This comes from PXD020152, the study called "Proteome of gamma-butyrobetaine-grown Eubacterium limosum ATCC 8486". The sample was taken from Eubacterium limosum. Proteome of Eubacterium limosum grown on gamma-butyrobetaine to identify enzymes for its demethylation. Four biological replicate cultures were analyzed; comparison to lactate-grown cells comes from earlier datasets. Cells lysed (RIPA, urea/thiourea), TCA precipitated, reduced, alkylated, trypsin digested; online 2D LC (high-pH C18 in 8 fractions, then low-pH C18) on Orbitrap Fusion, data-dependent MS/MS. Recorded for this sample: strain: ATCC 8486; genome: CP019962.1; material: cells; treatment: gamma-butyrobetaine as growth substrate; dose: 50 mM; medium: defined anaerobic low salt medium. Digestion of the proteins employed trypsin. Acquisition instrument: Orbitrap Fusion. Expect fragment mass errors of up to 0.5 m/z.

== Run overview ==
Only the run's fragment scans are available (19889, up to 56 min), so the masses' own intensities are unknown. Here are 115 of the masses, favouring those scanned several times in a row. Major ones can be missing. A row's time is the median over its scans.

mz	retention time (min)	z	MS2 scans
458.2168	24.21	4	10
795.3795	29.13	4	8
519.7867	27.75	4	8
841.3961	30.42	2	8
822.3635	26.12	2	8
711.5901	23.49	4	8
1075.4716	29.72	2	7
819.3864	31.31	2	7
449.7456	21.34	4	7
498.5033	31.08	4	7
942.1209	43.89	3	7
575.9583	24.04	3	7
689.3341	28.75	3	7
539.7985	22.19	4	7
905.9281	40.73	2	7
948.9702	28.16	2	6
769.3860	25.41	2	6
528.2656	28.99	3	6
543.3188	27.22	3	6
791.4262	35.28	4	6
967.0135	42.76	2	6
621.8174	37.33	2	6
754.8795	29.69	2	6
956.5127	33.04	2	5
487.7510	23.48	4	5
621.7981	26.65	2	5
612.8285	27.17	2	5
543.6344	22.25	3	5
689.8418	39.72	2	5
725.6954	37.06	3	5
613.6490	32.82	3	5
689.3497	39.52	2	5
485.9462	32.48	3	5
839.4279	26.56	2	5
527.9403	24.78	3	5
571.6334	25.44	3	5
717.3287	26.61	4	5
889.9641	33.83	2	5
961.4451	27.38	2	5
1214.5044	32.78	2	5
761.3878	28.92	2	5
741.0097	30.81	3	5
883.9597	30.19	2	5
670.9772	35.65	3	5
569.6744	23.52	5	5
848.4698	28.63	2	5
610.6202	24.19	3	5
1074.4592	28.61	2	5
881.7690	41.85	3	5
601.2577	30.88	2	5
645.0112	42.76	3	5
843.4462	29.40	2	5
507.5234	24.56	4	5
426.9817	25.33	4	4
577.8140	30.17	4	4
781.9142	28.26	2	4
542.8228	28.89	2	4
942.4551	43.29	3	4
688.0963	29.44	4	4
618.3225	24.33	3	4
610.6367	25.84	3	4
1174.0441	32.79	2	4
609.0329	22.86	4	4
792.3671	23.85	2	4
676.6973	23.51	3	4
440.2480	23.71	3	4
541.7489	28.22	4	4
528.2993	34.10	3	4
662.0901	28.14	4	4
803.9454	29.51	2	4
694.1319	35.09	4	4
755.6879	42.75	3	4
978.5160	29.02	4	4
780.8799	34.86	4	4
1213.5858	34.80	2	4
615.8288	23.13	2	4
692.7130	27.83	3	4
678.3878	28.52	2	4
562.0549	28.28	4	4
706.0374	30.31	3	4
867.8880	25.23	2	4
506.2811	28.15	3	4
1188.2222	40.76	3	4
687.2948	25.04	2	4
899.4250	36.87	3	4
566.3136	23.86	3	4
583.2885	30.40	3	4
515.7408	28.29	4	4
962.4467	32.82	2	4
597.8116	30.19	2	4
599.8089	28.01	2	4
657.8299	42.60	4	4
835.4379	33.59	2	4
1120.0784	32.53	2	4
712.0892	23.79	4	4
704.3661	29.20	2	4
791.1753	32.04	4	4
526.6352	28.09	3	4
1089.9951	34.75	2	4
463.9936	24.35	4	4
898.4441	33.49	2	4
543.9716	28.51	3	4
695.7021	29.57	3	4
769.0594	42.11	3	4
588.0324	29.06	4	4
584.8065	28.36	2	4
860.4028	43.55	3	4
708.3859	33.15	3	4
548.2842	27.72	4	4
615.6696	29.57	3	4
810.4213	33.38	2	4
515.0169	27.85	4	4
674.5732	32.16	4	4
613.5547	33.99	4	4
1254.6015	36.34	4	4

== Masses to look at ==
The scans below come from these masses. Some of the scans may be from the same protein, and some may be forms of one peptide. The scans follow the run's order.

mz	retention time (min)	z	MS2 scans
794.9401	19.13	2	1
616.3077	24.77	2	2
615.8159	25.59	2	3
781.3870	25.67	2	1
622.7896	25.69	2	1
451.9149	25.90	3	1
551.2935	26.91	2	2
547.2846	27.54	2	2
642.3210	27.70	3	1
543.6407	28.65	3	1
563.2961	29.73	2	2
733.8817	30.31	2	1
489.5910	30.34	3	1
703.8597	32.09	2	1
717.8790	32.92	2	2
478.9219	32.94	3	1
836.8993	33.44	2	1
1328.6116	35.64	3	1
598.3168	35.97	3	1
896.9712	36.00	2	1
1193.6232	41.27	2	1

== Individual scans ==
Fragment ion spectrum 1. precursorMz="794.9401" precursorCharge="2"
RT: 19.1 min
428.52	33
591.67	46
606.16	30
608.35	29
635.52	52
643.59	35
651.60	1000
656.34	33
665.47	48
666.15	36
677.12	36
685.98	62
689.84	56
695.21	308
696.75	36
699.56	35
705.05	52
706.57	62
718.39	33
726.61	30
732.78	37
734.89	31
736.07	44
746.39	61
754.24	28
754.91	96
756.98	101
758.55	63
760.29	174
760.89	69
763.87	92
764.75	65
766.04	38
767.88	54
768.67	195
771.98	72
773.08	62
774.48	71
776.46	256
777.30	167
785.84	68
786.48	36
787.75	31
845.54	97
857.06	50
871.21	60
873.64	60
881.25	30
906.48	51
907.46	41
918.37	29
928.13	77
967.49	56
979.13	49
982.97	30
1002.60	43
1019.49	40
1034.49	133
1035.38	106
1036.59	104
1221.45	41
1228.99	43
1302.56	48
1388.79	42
Top candidate: VTSPGIQISAEALFR
Estimated confidence: very likely, 90%
Close rivals: none close
Fragment ions:
mz,ion
635.52,y5
651.60,y12(2+)
665.47,b7-H2O
695.21,y13(2+)
706.57,y6
776.46,y7-NH3
777.30,y7-NH3 13C
906.48,y8
1034.49,y9
1035.38,y9 13C
1388.79,y13

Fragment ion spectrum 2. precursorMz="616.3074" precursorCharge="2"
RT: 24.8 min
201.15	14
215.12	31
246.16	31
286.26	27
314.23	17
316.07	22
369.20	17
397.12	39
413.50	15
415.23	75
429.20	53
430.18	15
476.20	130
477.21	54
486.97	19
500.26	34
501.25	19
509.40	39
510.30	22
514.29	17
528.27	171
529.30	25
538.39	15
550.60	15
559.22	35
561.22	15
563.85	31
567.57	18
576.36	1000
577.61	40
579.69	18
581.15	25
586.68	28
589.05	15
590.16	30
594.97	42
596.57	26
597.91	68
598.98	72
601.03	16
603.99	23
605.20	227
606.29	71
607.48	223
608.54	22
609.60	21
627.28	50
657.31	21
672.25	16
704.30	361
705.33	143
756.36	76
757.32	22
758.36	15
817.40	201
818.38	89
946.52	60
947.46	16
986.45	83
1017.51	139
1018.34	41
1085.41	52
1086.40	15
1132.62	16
Top candidate: VDAEIVEN(deam)DVK
Estimated confidence: very likely, 95%
Close rivals: none close
Fragment ions:
mz,ion
215.12,b2
246.16,y2
286.26,b3
397.12,b4-H2O
415.23,b4
476.20,y4
477.21,y4 13C
509.40,y9(2+)
528.27,b5
529.30,b5 13C
605.20,y5
606.29,y5 13C
607.48,p-H2O(2+)
627.28,b6
704.30,y6
705.33,y6 13C
756.36,b7
757.32,b7 13C
817.40,y7
818.38,y7 13C
946.52,y8
947.46,y8 13C
986.45,b9
1017.51,y9
1018.34,y9 13C
1085.41,b10
1086.40,b10 13C

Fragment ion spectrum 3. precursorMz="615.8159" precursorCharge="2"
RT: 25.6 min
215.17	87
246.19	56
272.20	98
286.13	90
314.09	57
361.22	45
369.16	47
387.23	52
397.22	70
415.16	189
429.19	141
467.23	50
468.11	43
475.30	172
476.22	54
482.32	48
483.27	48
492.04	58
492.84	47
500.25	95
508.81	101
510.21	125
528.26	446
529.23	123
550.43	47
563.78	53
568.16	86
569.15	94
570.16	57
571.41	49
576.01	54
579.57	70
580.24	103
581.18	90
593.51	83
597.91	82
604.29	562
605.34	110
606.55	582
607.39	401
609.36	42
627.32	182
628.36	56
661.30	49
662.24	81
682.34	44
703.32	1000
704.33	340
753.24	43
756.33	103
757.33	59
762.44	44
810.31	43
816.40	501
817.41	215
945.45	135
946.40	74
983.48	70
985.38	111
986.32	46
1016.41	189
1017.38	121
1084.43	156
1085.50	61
Against scan 2, this peptide measures about 0.98 Da lighter. The peaks in common include that scan's b2, b3, b4, b5, b6, b7 and y2.
Top candidate: VDAEIVENDVK
Estimated confidence: near certain, 99%
Close rivals: none close
Fragment ions:
mz,ion
215.17,b2
246.19,y2
286.13,b3
361.22,y3
387.23,a4
397.22,b4-H2O
415.16,b4
475.30,y4
476.22,y4 13C
508.81,y9(2+)
510.21,b5-H2O
528.26,b5
529.23,b5 13C
604.29,y5
605.34,y5 13C
606.55,p-H2O(2+)
609.36,b6-H2O
627.32,b6
628.36,b6 13C
703.32,y6
704.33,y6 13C
756.33,b7
757.33,b7 13C
816.40,y7
817.41,y7 13C
945.45,y8
946.40,y8 13C
985.38,b9
986.32,b9 13C
1016.41,y9
1017.38,y9 13C
1084.43,b10
1085.50,b10 13C

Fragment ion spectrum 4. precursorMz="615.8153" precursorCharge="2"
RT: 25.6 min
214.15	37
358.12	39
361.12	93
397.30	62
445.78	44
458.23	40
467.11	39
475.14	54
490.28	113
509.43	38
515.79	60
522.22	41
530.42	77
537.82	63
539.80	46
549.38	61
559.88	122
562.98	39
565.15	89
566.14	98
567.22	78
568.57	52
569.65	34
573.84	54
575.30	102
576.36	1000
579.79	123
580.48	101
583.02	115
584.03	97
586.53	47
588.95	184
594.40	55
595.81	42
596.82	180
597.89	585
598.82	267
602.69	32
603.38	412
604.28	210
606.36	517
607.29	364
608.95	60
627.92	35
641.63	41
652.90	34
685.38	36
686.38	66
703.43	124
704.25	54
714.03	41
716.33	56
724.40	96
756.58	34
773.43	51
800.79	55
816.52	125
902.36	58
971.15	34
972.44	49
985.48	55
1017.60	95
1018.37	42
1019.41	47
Same precursor as scan 3 and at about the same time. The peaks in common include scan 3's b7, b9, y3, y4, y6 and y7.
Top candidate: VDAEIVENDVK
Estimated confidence: near certain, 99%
Close rivals: none close
Fragment ions:
mz,ion
361.12,y3
397.30,b4-H2O
458.23,y4-NH3
475.14,y4
606.36,p-H2O(2+)
685.38,y6-H2O
686.38,y6-NH3
703.43,y6
704.25,y6 13C
756.58,b7
816.52,y7
985.48,b9

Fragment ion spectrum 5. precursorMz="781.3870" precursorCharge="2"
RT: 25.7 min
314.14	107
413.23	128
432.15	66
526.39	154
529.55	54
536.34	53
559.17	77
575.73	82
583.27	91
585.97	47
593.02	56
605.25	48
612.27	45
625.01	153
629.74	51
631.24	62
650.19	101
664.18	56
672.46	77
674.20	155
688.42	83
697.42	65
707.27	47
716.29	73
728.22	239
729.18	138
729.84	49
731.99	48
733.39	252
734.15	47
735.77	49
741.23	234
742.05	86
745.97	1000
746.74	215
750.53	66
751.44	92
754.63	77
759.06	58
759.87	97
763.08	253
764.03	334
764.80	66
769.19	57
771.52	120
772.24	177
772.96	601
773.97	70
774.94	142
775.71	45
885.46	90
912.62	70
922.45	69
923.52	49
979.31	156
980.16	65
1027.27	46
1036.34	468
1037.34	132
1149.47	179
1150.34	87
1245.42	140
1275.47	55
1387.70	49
Top candidate: DVVVIGGGNTAM(ox)DAAR
Estimated confidence: near certain, 99%
Close rivals: none close
Fragment ions:
mz,ion
314.14,b3
413.23,b4
432.15,y4
526.39,b5
575.73,y12(2+)
583.27,b6
612.27,a7
625.01,y13(2+)
650.19,y6
674.20,y14(2+)
697.42,b8
733.39,y7-H2O
751.44,y7
772.24,p-H2O(2+)
912.62,b10
922.45,y9
923.52,y9 13C
979.31,y10
980.16,y10 13C
1036.34,y11
1037.34,y11 13C
1149.47,y12
1150.34,y12 13C
1245.42,b13
1387.70,b15

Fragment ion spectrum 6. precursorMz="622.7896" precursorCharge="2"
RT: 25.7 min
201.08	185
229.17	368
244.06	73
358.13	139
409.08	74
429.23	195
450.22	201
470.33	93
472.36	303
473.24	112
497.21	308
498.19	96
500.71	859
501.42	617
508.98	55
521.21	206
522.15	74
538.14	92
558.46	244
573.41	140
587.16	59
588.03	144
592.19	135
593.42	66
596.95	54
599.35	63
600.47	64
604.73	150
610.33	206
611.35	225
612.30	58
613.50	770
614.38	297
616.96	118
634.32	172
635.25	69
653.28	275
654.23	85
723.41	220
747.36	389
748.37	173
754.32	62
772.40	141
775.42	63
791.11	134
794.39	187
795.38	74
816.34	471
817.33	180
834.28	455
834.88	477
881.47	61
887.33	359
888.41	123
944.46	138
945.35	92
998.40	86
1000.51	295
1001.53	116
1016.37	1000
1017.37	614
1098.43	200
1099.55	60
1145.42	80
Top candidate: VEEAYDEYVK
Estimated confidence: near certain, 99%
Close rivals: none close
Fragment ions:
mz,ion
201.08,a2
229.17,b2
358.13,b3
429.23,b4
508.98,y8(2+)
521.21,y4-NH3
522.15,y4-NH3 13C
538.14,y4
573.41,y9(2+)
592.19,b5
613.50,p-H2O(2+)
653.28,y5
654.23,y5 13C
816.34,y6
817.33,y6 13C
887.33,y7
888.41,y7 13C
998.40,y8-H2O
1016.37,y8
1017.37,y8 13C
1098.43,b9
1099.55,b9 13C
1145.42,y9

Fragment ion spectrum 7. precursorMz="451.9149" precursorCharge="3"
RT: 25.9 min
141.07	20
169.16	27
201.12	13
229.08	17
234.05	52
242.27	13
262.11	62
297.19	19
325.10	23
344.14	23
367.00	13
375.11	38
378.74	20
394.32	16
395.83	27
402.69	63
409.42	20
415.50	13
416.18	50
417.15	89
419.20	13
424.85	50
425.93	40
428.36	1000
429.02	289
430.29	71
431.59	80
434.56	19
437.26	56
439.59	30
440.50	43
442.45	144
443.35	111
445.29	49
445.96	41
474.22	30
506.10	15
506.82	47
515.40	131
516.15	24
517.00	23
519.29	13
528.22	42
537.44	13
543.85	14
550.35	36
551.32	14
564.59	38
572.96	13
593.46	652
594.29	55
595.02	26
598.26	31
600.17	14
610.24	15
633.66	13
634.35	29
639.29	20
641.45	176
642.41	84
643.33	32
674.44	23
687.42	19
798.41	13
Top candidate: APGVENVHLVYR
Estimated confidence: near certain, 99%
Close rivals: none close
Fragment ions:
mz,ion
169.16,b2
402.69,b8(2+)
428.36,y11(3+)
437.26,y3
442.45,y7-NH3(2+)
515.40,y8(2+)
550.35,y4
551.32,y4 13C
593.46,y10(2+)

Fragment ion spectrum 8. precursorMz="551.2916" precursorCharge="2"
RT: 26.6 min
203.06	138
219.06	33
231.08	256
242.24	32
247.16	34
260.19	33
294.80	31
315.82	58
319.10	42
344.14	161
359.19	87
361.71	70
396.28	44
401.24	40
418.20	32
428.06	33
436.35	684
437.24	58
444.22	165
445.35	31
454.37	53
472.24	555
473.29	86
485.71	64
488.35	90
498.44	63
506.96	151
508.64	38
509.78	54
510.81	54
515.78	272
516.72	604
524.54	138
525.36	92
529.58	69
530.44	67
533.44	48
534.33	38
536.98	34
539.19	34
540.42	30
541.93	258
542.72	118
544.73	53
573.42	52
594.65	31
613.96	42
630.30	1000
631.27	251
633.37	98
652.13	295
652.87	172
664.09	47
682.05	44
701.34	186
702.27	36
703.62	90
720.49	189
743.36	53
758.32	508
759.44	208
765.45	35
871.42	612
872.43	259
Top candidate: MVLGAPDVSGR
Estimated confidence: near certain, 99%
Close rivals: none close
Fragment ions:
mz,ion
203.06,a2
231.08,b2
319.10,y3
344.14,b3
418.20,y4
436.35,y9(2+)
444.22,a5
472.24,b5
473.29,b5 13C
485.71,y10(2+)
630.30,y6
631.27,y6 13C
701.34,y7
702.27,y7 13C
758.32,y8
759.44,y8 13C
765.45,b8-H2O
871.42,y9
872.43,y9 13C

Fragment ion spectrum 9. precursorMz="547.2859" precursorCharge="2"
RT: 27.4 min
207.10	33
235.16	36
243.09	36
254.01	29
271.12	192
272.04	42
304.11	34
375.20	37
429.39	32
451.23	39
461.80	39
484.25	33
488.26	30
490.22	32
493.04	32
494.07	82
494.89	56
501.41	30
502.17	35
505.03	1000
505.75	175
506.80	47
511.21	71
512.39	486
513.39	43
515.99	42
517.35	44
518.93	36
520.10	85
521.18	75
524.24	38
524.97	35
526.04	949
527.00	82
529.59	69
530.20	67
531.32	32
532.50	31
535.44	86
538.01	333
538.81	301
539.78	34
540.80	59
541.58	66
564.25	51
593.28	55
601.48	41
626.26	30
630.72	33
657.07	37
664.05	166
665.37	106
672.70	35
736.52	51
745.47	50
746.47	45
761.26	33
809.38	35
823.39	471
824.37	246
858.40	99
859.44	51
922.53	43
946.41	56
Top candidate: NGVSATIFER
Estimated confidence: near certain, 99%
Close rivals: none close
Fragment ions:
mz,ion
243.09,a3
254.01,b3-NH3
271.12,b3
304.11,y2
451.23,y3
530.20,b6
531.32,b6 13C
538.01,p-H2O(2+)
564.25,y4
626.26,b7-NH3
665.37,y5
736.52,y6
823.39,y7
824.37,y7 13C
922.53,y8

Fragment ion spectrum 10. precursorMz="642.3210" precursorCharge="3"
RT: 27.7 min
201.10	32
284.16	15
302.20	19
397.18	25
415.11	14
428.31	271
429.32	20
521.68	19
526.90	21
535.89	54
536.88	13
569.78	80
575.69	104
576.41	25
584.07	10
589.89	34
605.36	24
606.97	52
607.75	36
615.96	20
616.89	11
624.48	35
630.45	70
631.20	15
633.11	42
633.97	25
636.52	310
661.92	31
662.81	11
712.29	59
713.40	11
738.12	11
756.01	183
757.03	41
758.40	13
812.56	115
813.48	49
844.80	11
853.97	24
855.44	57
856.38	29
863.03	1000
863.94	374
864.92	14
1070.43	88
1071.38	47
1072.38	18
Top candidate: SITLSTLHGC(cam)PPDEIER
Estimated confidence: near certain, 99%
Close rivals: none close
Fragment ions:
mz,ion
201.10,b2
397.18,b4-H2O
428.31,y7(2+)
526.90,b10-H2O(2+)
535.89,b10(2+)
569.78,y15-H2O(3+)
575.69,y15(3+) or b11-H2O(2+)
605.36,y10(2+)
633.11,b12(2+)
636.52,p-H2O(3+)
661.92,y11(2+)
712.29,y12(2+)
756.01,y13(2+)
812.56,y14(2+)
853.97,y15-H2O(2+)
855.44,y7
856.38,y7 13C
863.03,y15(2+)
1070.43,b10
1071.38,b10 13C

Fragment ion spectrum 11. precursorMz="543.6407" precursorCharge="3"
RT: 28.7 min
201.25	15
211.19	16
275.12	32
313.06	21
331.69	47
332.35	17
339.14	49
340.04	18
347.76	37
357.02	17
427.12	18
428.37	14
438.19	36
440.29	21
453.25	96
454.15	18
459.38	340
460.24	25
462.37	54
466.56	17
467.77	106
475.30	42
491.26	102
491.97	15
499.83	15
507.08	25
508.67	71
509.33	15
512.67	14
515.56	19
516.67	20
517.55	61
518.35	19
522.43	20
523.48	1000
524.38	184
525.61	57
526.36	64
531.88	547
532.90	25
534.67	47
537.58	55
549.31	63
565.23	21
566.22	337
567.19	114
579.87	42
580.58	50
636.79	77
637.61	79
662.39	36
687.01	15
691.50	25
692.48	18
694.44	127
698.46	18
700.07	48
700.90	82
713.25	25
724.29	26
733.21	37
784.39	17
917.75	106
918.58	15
Top candidate: EVQNLKPSALSMLAK
Estimated confidence: near certain, 99%
Close rivals: none close
Fragment ions:
mz,ion
453.25,b4-H2O
454.15,b4-H2O 13C
459.38,y9(2+)
462.37,y4
467.77,y13(3+)
523.48,y10(2+)
531.88,b10-H2O(2+)
549.31,y5
662.39,y6
694.44,b6-H2O
700.90,y13(2+)
917.75,y9
918.58,y9 13C

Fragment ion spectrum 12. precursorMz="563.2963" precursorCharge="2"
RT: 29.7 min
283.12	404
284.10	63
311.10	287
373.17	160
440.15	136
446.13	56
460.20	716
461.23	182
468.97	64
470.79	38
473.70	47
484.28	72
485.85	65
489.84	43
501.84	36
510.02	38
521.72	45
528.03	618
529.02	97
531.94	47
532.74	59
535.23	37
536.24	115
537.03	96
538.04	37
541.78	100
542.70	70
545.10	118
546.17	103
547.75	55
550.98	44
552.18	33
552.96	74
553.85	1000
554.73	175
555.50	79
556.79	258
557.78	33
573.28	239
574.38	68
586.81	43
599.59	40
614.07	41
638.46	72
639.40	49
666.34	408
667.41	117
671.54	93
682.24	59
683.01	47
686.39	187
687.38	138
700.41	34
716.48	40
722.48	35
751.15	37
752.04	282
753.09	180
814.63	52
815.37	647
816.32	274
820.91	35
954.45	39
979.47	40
Top candidate: FYELLSPEK
Estimated confidence: near certain, 99%
Close rivals: none close
Fragment ions:
mz,ion
283.12,a2
311.10,b2
373.17,y3
440.15,b3
460.20,y4
461.23,y4 13C
535.23,b4-H2O
553.85,p-H2O(2+)
573.28,y5
574.38,y5 13C
666.34,b5
667.41,b5 13C
686.39,y6
815.37,y7
816.32,y7 13C
979.47,b8

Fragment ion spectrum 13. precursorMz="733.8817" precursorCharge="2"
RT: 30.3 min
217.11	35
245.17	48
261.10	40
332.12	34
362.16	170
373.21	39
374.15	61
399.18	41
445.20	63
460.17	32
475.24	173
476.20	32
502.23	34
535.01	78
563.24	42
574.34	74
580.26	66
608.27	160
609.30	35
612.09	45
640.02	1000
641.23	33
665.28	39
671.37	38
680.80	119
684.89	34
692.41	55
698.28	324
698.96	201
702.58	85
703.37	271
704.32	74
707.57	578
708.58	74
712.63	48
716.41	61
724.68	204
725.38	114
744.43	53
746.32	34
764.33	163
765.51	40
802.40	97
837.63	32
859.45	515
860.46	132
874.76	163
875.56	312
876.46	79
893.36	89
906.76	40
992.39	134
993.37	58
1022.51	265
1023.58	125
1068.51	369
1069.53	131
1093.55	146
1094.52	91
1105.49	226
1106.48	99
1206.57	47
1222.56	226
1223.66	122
Top candidate: LMEAYGVEVITNK
Estimated confidence: near certain, 99%
Close rivals: none close
Fragment ions:
mz,ion
217.11,a2
245.17,b2
261.10,y2
362.16,y3
374.15,b3
445.20,b4
475.24,y4
476.20,y4 13C
574.34,y5
580.26,a5
608.27,b5
609.30,b5 13C
665.28,b6
703.37,y6
704.32,y6 13C
724.68,p-H2O(2+)
746.32,b7-H2O
764.33,b7
765.51,b7 13C
802.40,y7
859.45,y8
860.46,y8 13C
893.36,b8
992.39,b9
993.37,b9 13C
1022.51,y9
1023.58,y9 13C
1093.55,y10
1094.52,y10 13C
1105.49,b10
1106.48,b10 13C
1206.57,b11
1222.56,y11
1223.66,y11 13C

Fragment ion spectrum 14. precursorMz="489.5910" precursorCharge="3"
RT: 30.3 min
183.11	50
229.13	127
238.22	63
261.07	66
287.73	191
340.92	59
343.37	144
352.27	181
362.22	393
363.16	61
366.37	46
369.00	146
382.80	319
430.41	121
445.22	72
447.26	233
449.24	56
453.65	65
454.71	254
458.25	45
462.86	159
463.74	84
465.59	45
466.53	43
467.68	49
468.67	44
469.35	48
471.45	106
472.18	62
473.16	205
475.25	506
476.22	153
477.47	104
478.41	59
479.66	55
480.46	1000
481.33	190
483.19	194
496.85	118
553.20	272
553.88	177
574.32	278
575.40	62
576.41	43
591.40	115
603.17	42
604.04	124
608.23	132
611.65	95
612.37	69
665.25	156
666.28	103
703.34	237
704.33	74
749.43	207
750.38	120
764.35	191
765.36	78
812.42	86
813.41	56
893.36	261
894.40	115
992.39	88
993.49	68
The same neutral mass as scan 13, in a different charge state and at about the same time. The peaks in common include scan 13's b7, b8, b9, y2, y3, y4, y5 and y6.
Top candidate: LMEAYGVEVITNK
Estimated confidence: near certain, 99%
Close rivals: none close
Fragment ions:
mz,ion
238.22,y4(2+)
261.07,y2
287.73,y5(2+)
352.27,y6(2+)
362.22,y3
363.16,y3 13C
382.80,b7(2+)
430.41,y8(2+)
445.22,b4
447.26,b8(2+)
458.25,y4-NH3
475.25,y4
476.22,y4 13C
496.85,b9(2+)
553.20,b10(2+)
574.32,y5
575.40,y5 13C
604.04,b11(2+)
608.23,b5
611.65,y11(2+)
665.25,b6
703.34,y6
704.33,y6 13C
764.35,b7
765.36,b7 13C
893.36,b8
894.40,b8 13C
992.39,b9
993.49,b9 13C

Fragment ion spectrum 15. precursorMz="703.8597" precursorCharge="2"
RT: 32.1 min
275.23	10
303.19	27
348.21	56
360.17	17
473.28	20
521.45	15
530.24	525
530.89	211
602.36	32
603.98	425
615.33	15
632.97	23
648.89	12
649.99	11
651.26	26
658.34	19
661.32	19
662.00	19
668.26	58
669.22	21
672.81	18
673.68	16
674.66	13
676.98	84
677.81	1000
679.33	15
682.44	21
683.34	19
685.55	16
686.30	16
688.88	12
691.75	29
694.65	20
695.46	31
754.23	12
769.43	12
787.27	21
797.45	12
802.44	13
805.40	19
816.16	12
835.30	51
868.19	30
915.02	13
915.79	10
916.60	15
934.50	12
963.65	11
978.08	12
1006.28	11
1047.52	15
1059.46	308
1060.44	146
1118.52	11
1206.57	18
Top candidate: SLFPC(cam)SIELANR
Estimated confidence: near certain, 99%
Close rivals: none close
Fragment ions:
mz,ion
348.21,b3
530.24,y9(2+)
602.36,y5
603.98,y10(2+)
651.26,y11-H2O(2+)
787.27,b7-H2O
1059.46,y9
1060.44,y9 13C

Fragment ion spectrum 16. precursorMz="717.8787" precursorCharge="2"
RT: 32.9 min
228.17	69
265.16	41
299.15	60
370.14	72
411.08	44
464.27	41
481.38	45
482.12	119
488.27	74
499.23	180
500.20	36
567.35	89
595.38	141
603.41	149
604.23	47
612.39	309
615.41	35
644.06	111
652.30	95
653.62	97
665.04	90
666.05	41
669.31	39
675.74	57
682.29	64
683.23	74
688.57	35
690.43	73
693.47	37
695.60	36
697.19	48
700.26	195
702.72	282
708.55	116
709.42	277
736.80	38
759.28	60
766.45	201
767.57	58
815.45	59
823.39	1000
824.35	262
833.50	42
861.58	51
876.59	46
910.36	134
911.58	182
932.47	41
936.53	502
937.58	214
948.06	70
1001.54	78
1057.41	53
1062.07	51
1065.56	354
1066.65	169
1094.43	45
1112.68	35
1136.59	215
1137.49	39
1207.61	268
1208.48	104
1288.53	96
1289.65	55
Top candidate: LNAAELGYDDLLK
Estimated confidence: near certain, 99%
Close rivals: none close
Fragment ions:
mz,ion
228.17,b2
299.15,b3
370.14,b4
481.38,b5-H2O
482.12,b5-NH3
488.27,y4
499.23,b5
500.20,b5 13C
595.38,b6-NH3 or y11-H2O(2+)
603.41,y5
604.23,y5 13C
612.39,b6
652.30,b7-NH3
669.31,b7
766.45,y6
767.57,y6 13C
815.45,b8-NH3
823.39,y7
824.35,y7 13C
936.53,y8
937.58,y8 13C
1065.56,y9
1066.65,y9 13C
1136.59,y10
1137.49,y10 13C
1207.61,y11
1208.48,y11 13C
1288.53,b12
1289.65,b12 13C

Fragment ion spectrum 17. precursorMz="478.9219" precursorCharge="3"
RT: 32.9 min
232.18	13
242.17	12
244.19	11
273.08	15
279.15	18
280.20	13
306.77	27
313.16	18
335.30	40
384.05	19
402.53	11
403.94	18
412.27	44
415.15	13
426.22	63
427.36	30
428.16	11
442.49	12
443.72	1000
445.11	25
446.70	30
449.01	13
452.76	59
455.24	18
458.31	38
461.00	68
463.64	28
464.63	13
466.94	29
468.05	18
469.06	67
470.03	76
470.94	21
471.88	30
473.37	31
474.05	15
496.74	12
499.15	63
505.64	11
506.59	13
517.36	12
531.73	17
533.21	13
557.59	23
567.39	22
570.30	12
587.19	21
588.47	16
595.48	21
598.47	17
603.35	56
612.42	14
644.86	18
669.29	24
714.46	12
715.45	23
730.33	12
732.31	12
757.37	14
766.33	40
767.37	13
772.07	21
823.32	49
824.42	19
Same neutral mass as scan 16, in a different charge state and at about the same time. Shared peaks include that scan's b5, b7, y5, y6 and y7.
Top candidate: LNAAELGYDDLLK
Estimated confidence: near certain, 99%
Close rivals: none close
Fragment ions:
mz,ion
306.77,b6(2+)
335.30,b7(2+)
412.27,y7(2+)
499.15,b5
603.35,y5
669.29,b7
766.33,y6
767.37,y6 13C
823.32,y7
824.42,y7 13C

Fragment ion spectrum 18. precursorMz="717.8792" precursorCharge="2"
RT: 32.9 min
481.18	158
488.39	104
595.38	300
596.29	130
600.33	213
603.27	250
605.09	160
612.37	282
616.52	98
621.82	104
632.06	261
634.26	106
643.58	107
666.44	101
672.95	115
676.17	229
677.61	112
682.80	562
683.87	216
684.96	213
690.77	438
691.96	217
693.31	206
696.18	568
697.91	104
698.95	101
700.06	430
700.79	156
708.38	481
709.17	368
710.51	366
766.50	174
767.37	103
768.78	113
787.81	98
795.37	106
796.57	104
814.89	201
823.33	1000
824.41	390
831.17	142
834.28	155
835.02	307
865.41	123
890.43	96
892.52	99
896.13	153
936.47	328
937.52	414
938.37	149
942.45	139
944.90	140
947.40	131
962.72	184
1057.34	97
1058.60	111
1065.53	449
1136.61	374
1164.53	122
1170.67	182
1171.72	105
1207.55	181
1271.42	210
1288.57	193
Same neutral mass as scan 17, in a different charge state and at about the same time. The peaks in common include scan 17's y5, y6 and y7.
Top candidate: LNAAELGYDDLLK
Estimated confidence: near certain, 99%
Close rivals: none close
Fragment ions:
mz,ion
481.18,b5-H2O
488.39,y4
603.27,y5
612.37,b6
708.38,p-H2O(2+)
766.50,y6
767.37,y6 13C
823.33,y7
824.41,y7 13C
936.47,y8
947.40,b9
1065.53,y9
1136.61,y10
1207.55,y11
1288.57,b12

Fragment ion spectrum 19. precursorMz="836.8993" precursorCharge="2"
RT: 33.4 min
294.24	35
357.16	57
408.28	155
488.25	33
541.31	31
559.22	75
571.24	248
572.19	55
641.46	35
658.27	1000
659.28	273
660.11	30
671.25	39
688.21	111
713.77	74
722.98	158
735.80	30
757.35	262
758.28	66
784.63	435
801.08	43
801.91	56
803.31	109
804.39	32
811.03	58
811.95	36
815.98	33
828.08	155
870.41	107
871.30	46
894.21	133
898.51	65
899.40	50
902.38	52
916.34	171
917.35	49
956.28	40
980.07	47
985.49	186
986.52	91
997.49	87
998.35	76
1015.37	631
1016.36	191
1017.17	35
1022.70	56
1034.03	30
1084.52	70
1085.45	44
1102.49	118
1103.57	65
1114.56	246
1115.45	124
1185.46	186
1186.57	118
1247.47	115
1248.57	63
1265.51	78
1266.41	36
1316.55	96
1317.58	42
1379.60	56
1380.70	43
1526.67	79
Top candidate: LDQMAEDLVSYNFK
Estimated confidence: near certain, 99%
Close rivals: none close
Fragment ions:
mz,ion
294.24,y2
357.16,b3
408.28,y3
488.25,b4
541.31,b5-H2O
559.22,b5
571.24,y4
572.19,y4 13C
658.27,y5
659.28,y5 13C
671.25,b6-NH3
688.21,b6
722.98,y12(2+)
757.35,y6
758.28,y6 13C
803.31,b7
804.39,b7 13C
828.08,p-H2O(2+)
870.41,y7
871.30,y7 13C
916.34,b8
917.35,b8 13C
985.49,y8
986.52,y8 13C
997.49,b9-H2O
1015.37,b9
1016.36,b9 13C
1084.52,b10-H2O
1102.49,b10
1103.57,b10 13C
1114.56,y9
1115.45,y9 13C
1185.46,y10
1186.57,y10 13C
1247.47,b11-H2O
1265.51,b11
1266.41,b11 13C
1316.55,y11
1317.58,y11 13C
1379.60,b12
1380.70,b12 13C
1526.67,b13

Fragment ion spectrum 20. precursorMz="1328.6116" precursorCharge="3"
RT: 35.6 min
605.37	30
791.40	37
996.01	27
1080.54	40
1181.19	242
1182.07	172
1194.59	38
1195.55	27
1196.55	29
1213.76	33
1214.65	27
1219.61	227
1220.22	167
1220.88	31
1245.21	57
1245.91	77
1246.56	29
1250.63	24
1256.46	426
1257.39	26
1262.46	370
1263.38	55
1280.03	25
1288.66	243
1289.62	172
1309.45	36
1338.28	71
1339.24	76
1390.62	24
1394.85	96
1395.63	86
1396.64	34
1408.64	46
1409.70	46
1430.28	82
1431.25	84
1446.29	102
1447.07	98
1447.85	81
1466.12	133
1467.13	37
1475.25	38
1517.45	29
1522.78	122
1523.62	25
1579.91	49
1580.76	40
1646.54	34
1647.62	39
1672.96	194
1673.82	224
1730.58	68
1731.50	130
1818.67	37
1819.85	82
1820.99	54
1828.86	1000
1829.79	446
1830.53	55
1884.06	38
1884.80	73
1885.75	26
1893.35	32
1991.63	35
Top candidate: TVQPVDGEDLAALVSKPC(cam)ITAGDEC(cam)YNC(cam)EWSTELR
Estimated confidence: near certain, 99%
Close rivals: none close
Fragment ions:
mz,ion
605.37,y5
791.40,y6
996.01,y16(2+)
1080.54,y8
1181.19,y19(2+)
1194.59,y9
1195.55,y9 13C
1196.55,b12
1219.61,y32(3+)
1245.21,y20(2+)
1288.66,y21(2+)
1338.28,y22(2+)
1394.85,y23(2+)
1408.64,b14
1409.70,b14 13C
1430.28,y24(2+)
1466.12,y25(2+)
1517.45,y11
1579.91,y27(2+)
1646.54,y12
1647.62,y12 13C
1672.96,y29(2+)
1730.58,y30(2+)
1818.67,y14

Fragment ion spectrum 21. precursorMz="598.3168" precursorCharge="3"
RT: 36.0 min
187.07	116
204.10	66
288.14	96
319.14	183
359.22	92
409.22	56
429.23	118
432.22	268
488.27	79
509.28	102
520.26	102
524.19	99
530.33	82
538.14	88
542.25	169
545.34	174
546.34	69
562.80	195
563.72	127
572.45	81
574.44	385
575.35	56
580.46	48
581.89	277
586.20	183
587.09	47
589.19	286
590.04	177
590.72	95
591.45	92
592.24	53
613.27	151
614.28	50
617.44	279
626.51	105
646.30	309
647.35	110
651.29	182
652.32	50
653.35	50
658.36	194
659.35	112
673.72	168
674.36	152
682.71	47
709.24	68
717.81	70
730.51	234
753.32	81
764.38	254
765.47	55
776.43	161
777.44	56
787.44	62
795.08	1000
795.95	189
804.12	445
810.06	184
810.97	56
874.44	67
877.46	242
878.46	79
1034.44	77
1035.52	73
Top candidate: SVEILAYEELGTEALR
Estimated confidence: near certain, 99%
Close rivals: none close
Fragment ions:
mz,ion
187.07,b2
288.14,y2
359.22,y3
429.23,b4
488.27,y4
509.28,y9(2+)
524.19,b5-H2O
542.25,b5
574.44,b10(2+)
581.89,y10-H2O(2+)
589.19,y5
590.72,y10(2+)
613.27,b6
614.28,b6 13C
617.44,y11-H2O(2+)
626.51,y11(2+)
646.30,y6
647.35,y6 13C
682.71,y12(2+)
717.81,b13(2+)
730.51,y13-H2O(2+)
753.32,b14(2+)
776.43,b7
777.44,b7 13C
795.08,y14-H2O(2+)
804.12,y14(2+)
810.06,b15(2+)
1034.44,b9

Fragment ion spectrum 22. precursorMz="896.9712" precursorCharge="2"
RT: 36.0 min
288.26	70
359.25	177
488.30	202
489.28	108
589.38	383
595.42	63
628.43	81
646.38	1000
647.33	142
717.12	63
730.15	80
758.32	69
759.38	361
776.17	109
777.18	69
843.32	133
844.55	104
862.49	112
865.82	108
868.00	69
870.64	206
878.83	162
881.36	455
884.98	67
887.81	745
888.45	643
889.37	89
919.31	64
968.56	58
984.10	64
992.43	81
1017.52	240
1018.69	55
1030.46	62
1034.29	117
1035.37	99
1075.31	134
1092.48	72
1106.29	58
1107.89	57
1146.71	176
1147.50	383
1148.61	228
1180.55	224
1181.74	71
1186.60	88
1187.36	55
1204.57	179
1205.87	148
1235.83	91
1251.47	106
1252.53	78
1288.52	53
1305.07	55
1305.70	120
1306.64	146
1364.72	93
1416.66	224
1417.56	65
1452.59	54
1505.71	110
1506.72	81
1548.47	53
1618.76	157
Same neutral mass as scan 21, at another charge and at about the same time. Shared peaks include scan 21's y2, y3, y4, y5 and y6.
Top candidate: SVEILAYEELGTEALR
Estimated confidence: near certain, 99%
Close rivals: none close
Fragment ions:
mz,ion
288.26,y2
359.25,y3
488.30,y4
589.38,y5
595.42,b6-H2O
646.38,y6
647.33,y6 13C
758.32,b7-H2O
759.38,y7
887.81,p-H2O(2+)
888.45,y8
889.37,y8 13C
1017.52,y9
1018.69,y9 13C
1147.50,b10
1148.61,b10 13C
1180.55,y10
1181.74,y10 13C
1186.60,b11-H2O
1204.57,b11
1251.47,y11
1252.53,y11 13C
1305.70,b12
1364.72,y12
1416.66,b13-H2O
1417.56,b13-H2O 13C
1505.71,b14
1506.72,b14 13C
1618.76,b15

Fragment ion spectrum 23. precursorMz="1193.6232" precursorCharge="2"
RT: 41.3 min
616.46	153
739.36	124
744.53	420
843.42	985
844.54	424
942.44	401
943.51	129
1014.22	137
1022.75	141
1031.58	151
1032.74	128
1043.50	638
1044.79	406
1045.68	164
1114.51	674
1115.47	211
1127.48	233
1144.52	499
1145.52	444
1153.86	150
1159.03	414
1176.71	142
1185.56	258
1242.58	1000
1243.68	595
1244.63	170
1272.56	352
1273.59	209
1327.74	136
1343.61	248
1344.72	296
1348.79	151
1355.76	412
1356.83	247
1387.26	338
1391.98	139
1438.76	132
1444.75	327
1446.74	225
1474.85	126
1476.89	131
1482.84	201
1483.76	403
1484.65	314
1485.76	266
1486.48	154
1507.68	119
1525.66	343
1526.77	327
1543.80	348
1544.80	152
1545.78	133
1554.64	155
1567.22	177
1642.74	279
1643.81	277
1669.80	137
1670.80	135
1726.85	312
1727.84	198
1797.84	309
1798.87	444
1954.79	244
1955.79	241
Top candidate: DNIFVAGDAQLGAATVVQAIADAR
Estimated confidence: near certain, 99%
Close rivals: none close
Fragment ions:
mz,ion
616.46,y6
744.53,y7
843.42,y8
844.54,y8 13C
942.44,y9
943.51,y9 13C
1022.75,y21(2+)
1031.58,b10
1043.50,y10
1114.51,y11
1115.47,y11 13C
1127.48,b11-NH3
1144.52,b11
1145.52,b11 13C
1185.56,y12
1242.58,y13
1243.68,y13 13C
1272.56,b13
1273.59,b13 13C
1343.61,b14
1355.76,y14
1356.83,y14 13C
1444.75,b15
1483.76,y15
1484.65,y15 13C
1525.66,b16-H2O
1526.77,b16-H2O 13C
1543.80,b16
1544.80,b16 13C
1642.74,b17
1643.81,b17 13C
1669.80,y17
1670.80,y17 13C
1726.85,y18
1727.84,y18 13C
1797.84,y19

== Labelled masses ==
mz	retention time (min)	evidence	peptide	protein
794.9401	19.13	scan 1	VTSPGIQISAEALFR	coaX
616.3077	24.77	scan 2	VDAEIVEN(deam)DVK	Selenate reductase subunit YgfK (A0AAC9QXC5)
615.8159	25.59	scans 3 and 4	VDAEIVENDVK	Selenate reductase subunit YgfK (A0AAC9QXC5)
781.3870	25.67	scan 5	DVVVIGGGNTAM(ox)DAAR	Selenate reductase subunit YgfK (A0AAC9QXC5)
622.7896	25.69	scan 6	VEEAYDEYVK	Selenate reductase subunit YgfK (A0AAC9QXC5)
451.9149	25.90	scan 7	APGVENVHLVYR	Selenate reductase subunit YgfK (A0AAC9QXC5)
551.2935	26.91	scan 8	MVLGAPDVSGR	Selenate reductase subunit YgfK (A0AAC9QXC5)
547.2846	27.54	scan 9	NGVSATIFER	Selenate reductase subunit YgfK (A0AAC9QXC5)
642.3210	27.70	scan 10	SITLSTLHGC(cam)PPDEIER	Selenate reductase subunit YgfK (A0AAC9QXC5)
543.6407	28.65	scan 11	EVQNLKPSALSMLAK	Selenate reductase subunit YgfK (A0AAC9QXC5)
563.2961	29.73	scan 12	FYELLSPEK	Selenate reductase subunit YgfK (A0AAC9QXC5)
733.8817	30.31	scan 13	LMEAYGVEVITNK	Selenate reductase subunit YgfK (A0AAC9QXC5)
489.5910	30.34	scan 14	LMEAYGVEVITNK	Selenate reductase subunit YgfK (A0AAC9QXC5)
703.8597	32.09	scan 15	SLFPC(cam)SIELANR	Selenate reductase subunit YgfK (A0AAC9QXC5)
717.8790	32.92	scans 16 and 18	LNAAELGYDDLLK	Selenate reductase subunit YgfK (A0AAC9QXC5)
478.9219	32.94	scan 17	LNAAELGYDDLLK	Selenate reductase subunit YgfK (A0AAC9QXC5)
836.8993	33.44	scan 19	LDQMAEDLVSYNFK	Selenate reductase subunit YgfK (A0AAC9QXC5)
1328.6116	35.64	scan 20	TVQPVDGEDLAALVSKPC(cam)ITAGDEC(cam)YNC(cam)EWSTELR	Selenate reductase subunit YgfK (A0AAC9QXC5)
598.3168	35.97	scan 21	SVEILAYEELGTEALR	Fe-S-containing hydro-lyase (A0AAC9QW79)
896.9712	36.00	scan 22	SVEILAYEELGTEALR	Fe-S-containing hydro-lyase (A0AAC9QW79)
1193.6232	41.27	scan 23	DNIFVAGDAQLGAATVVQAIADAR	Selenate reductase subunit YgfK (A0AAC9QXC5)

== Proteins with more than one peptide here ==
- Scans 2, 3, 4, 5, 6, 7, 8, 9, 10, 11, 12, 13, 14, 15, 16, 17, 18, 19, 20 and 23: 15 peptides of Selenate reductase subunit YgfK (B2M23_18870, A0AAC9QXC5). These scans cover residues 82-126, 212-228, 329-340, 388-416, 518-530, 562-571, 588-611, 668-683, 688-699, 722-730, 741-751 and 805-828 of its 998 residues.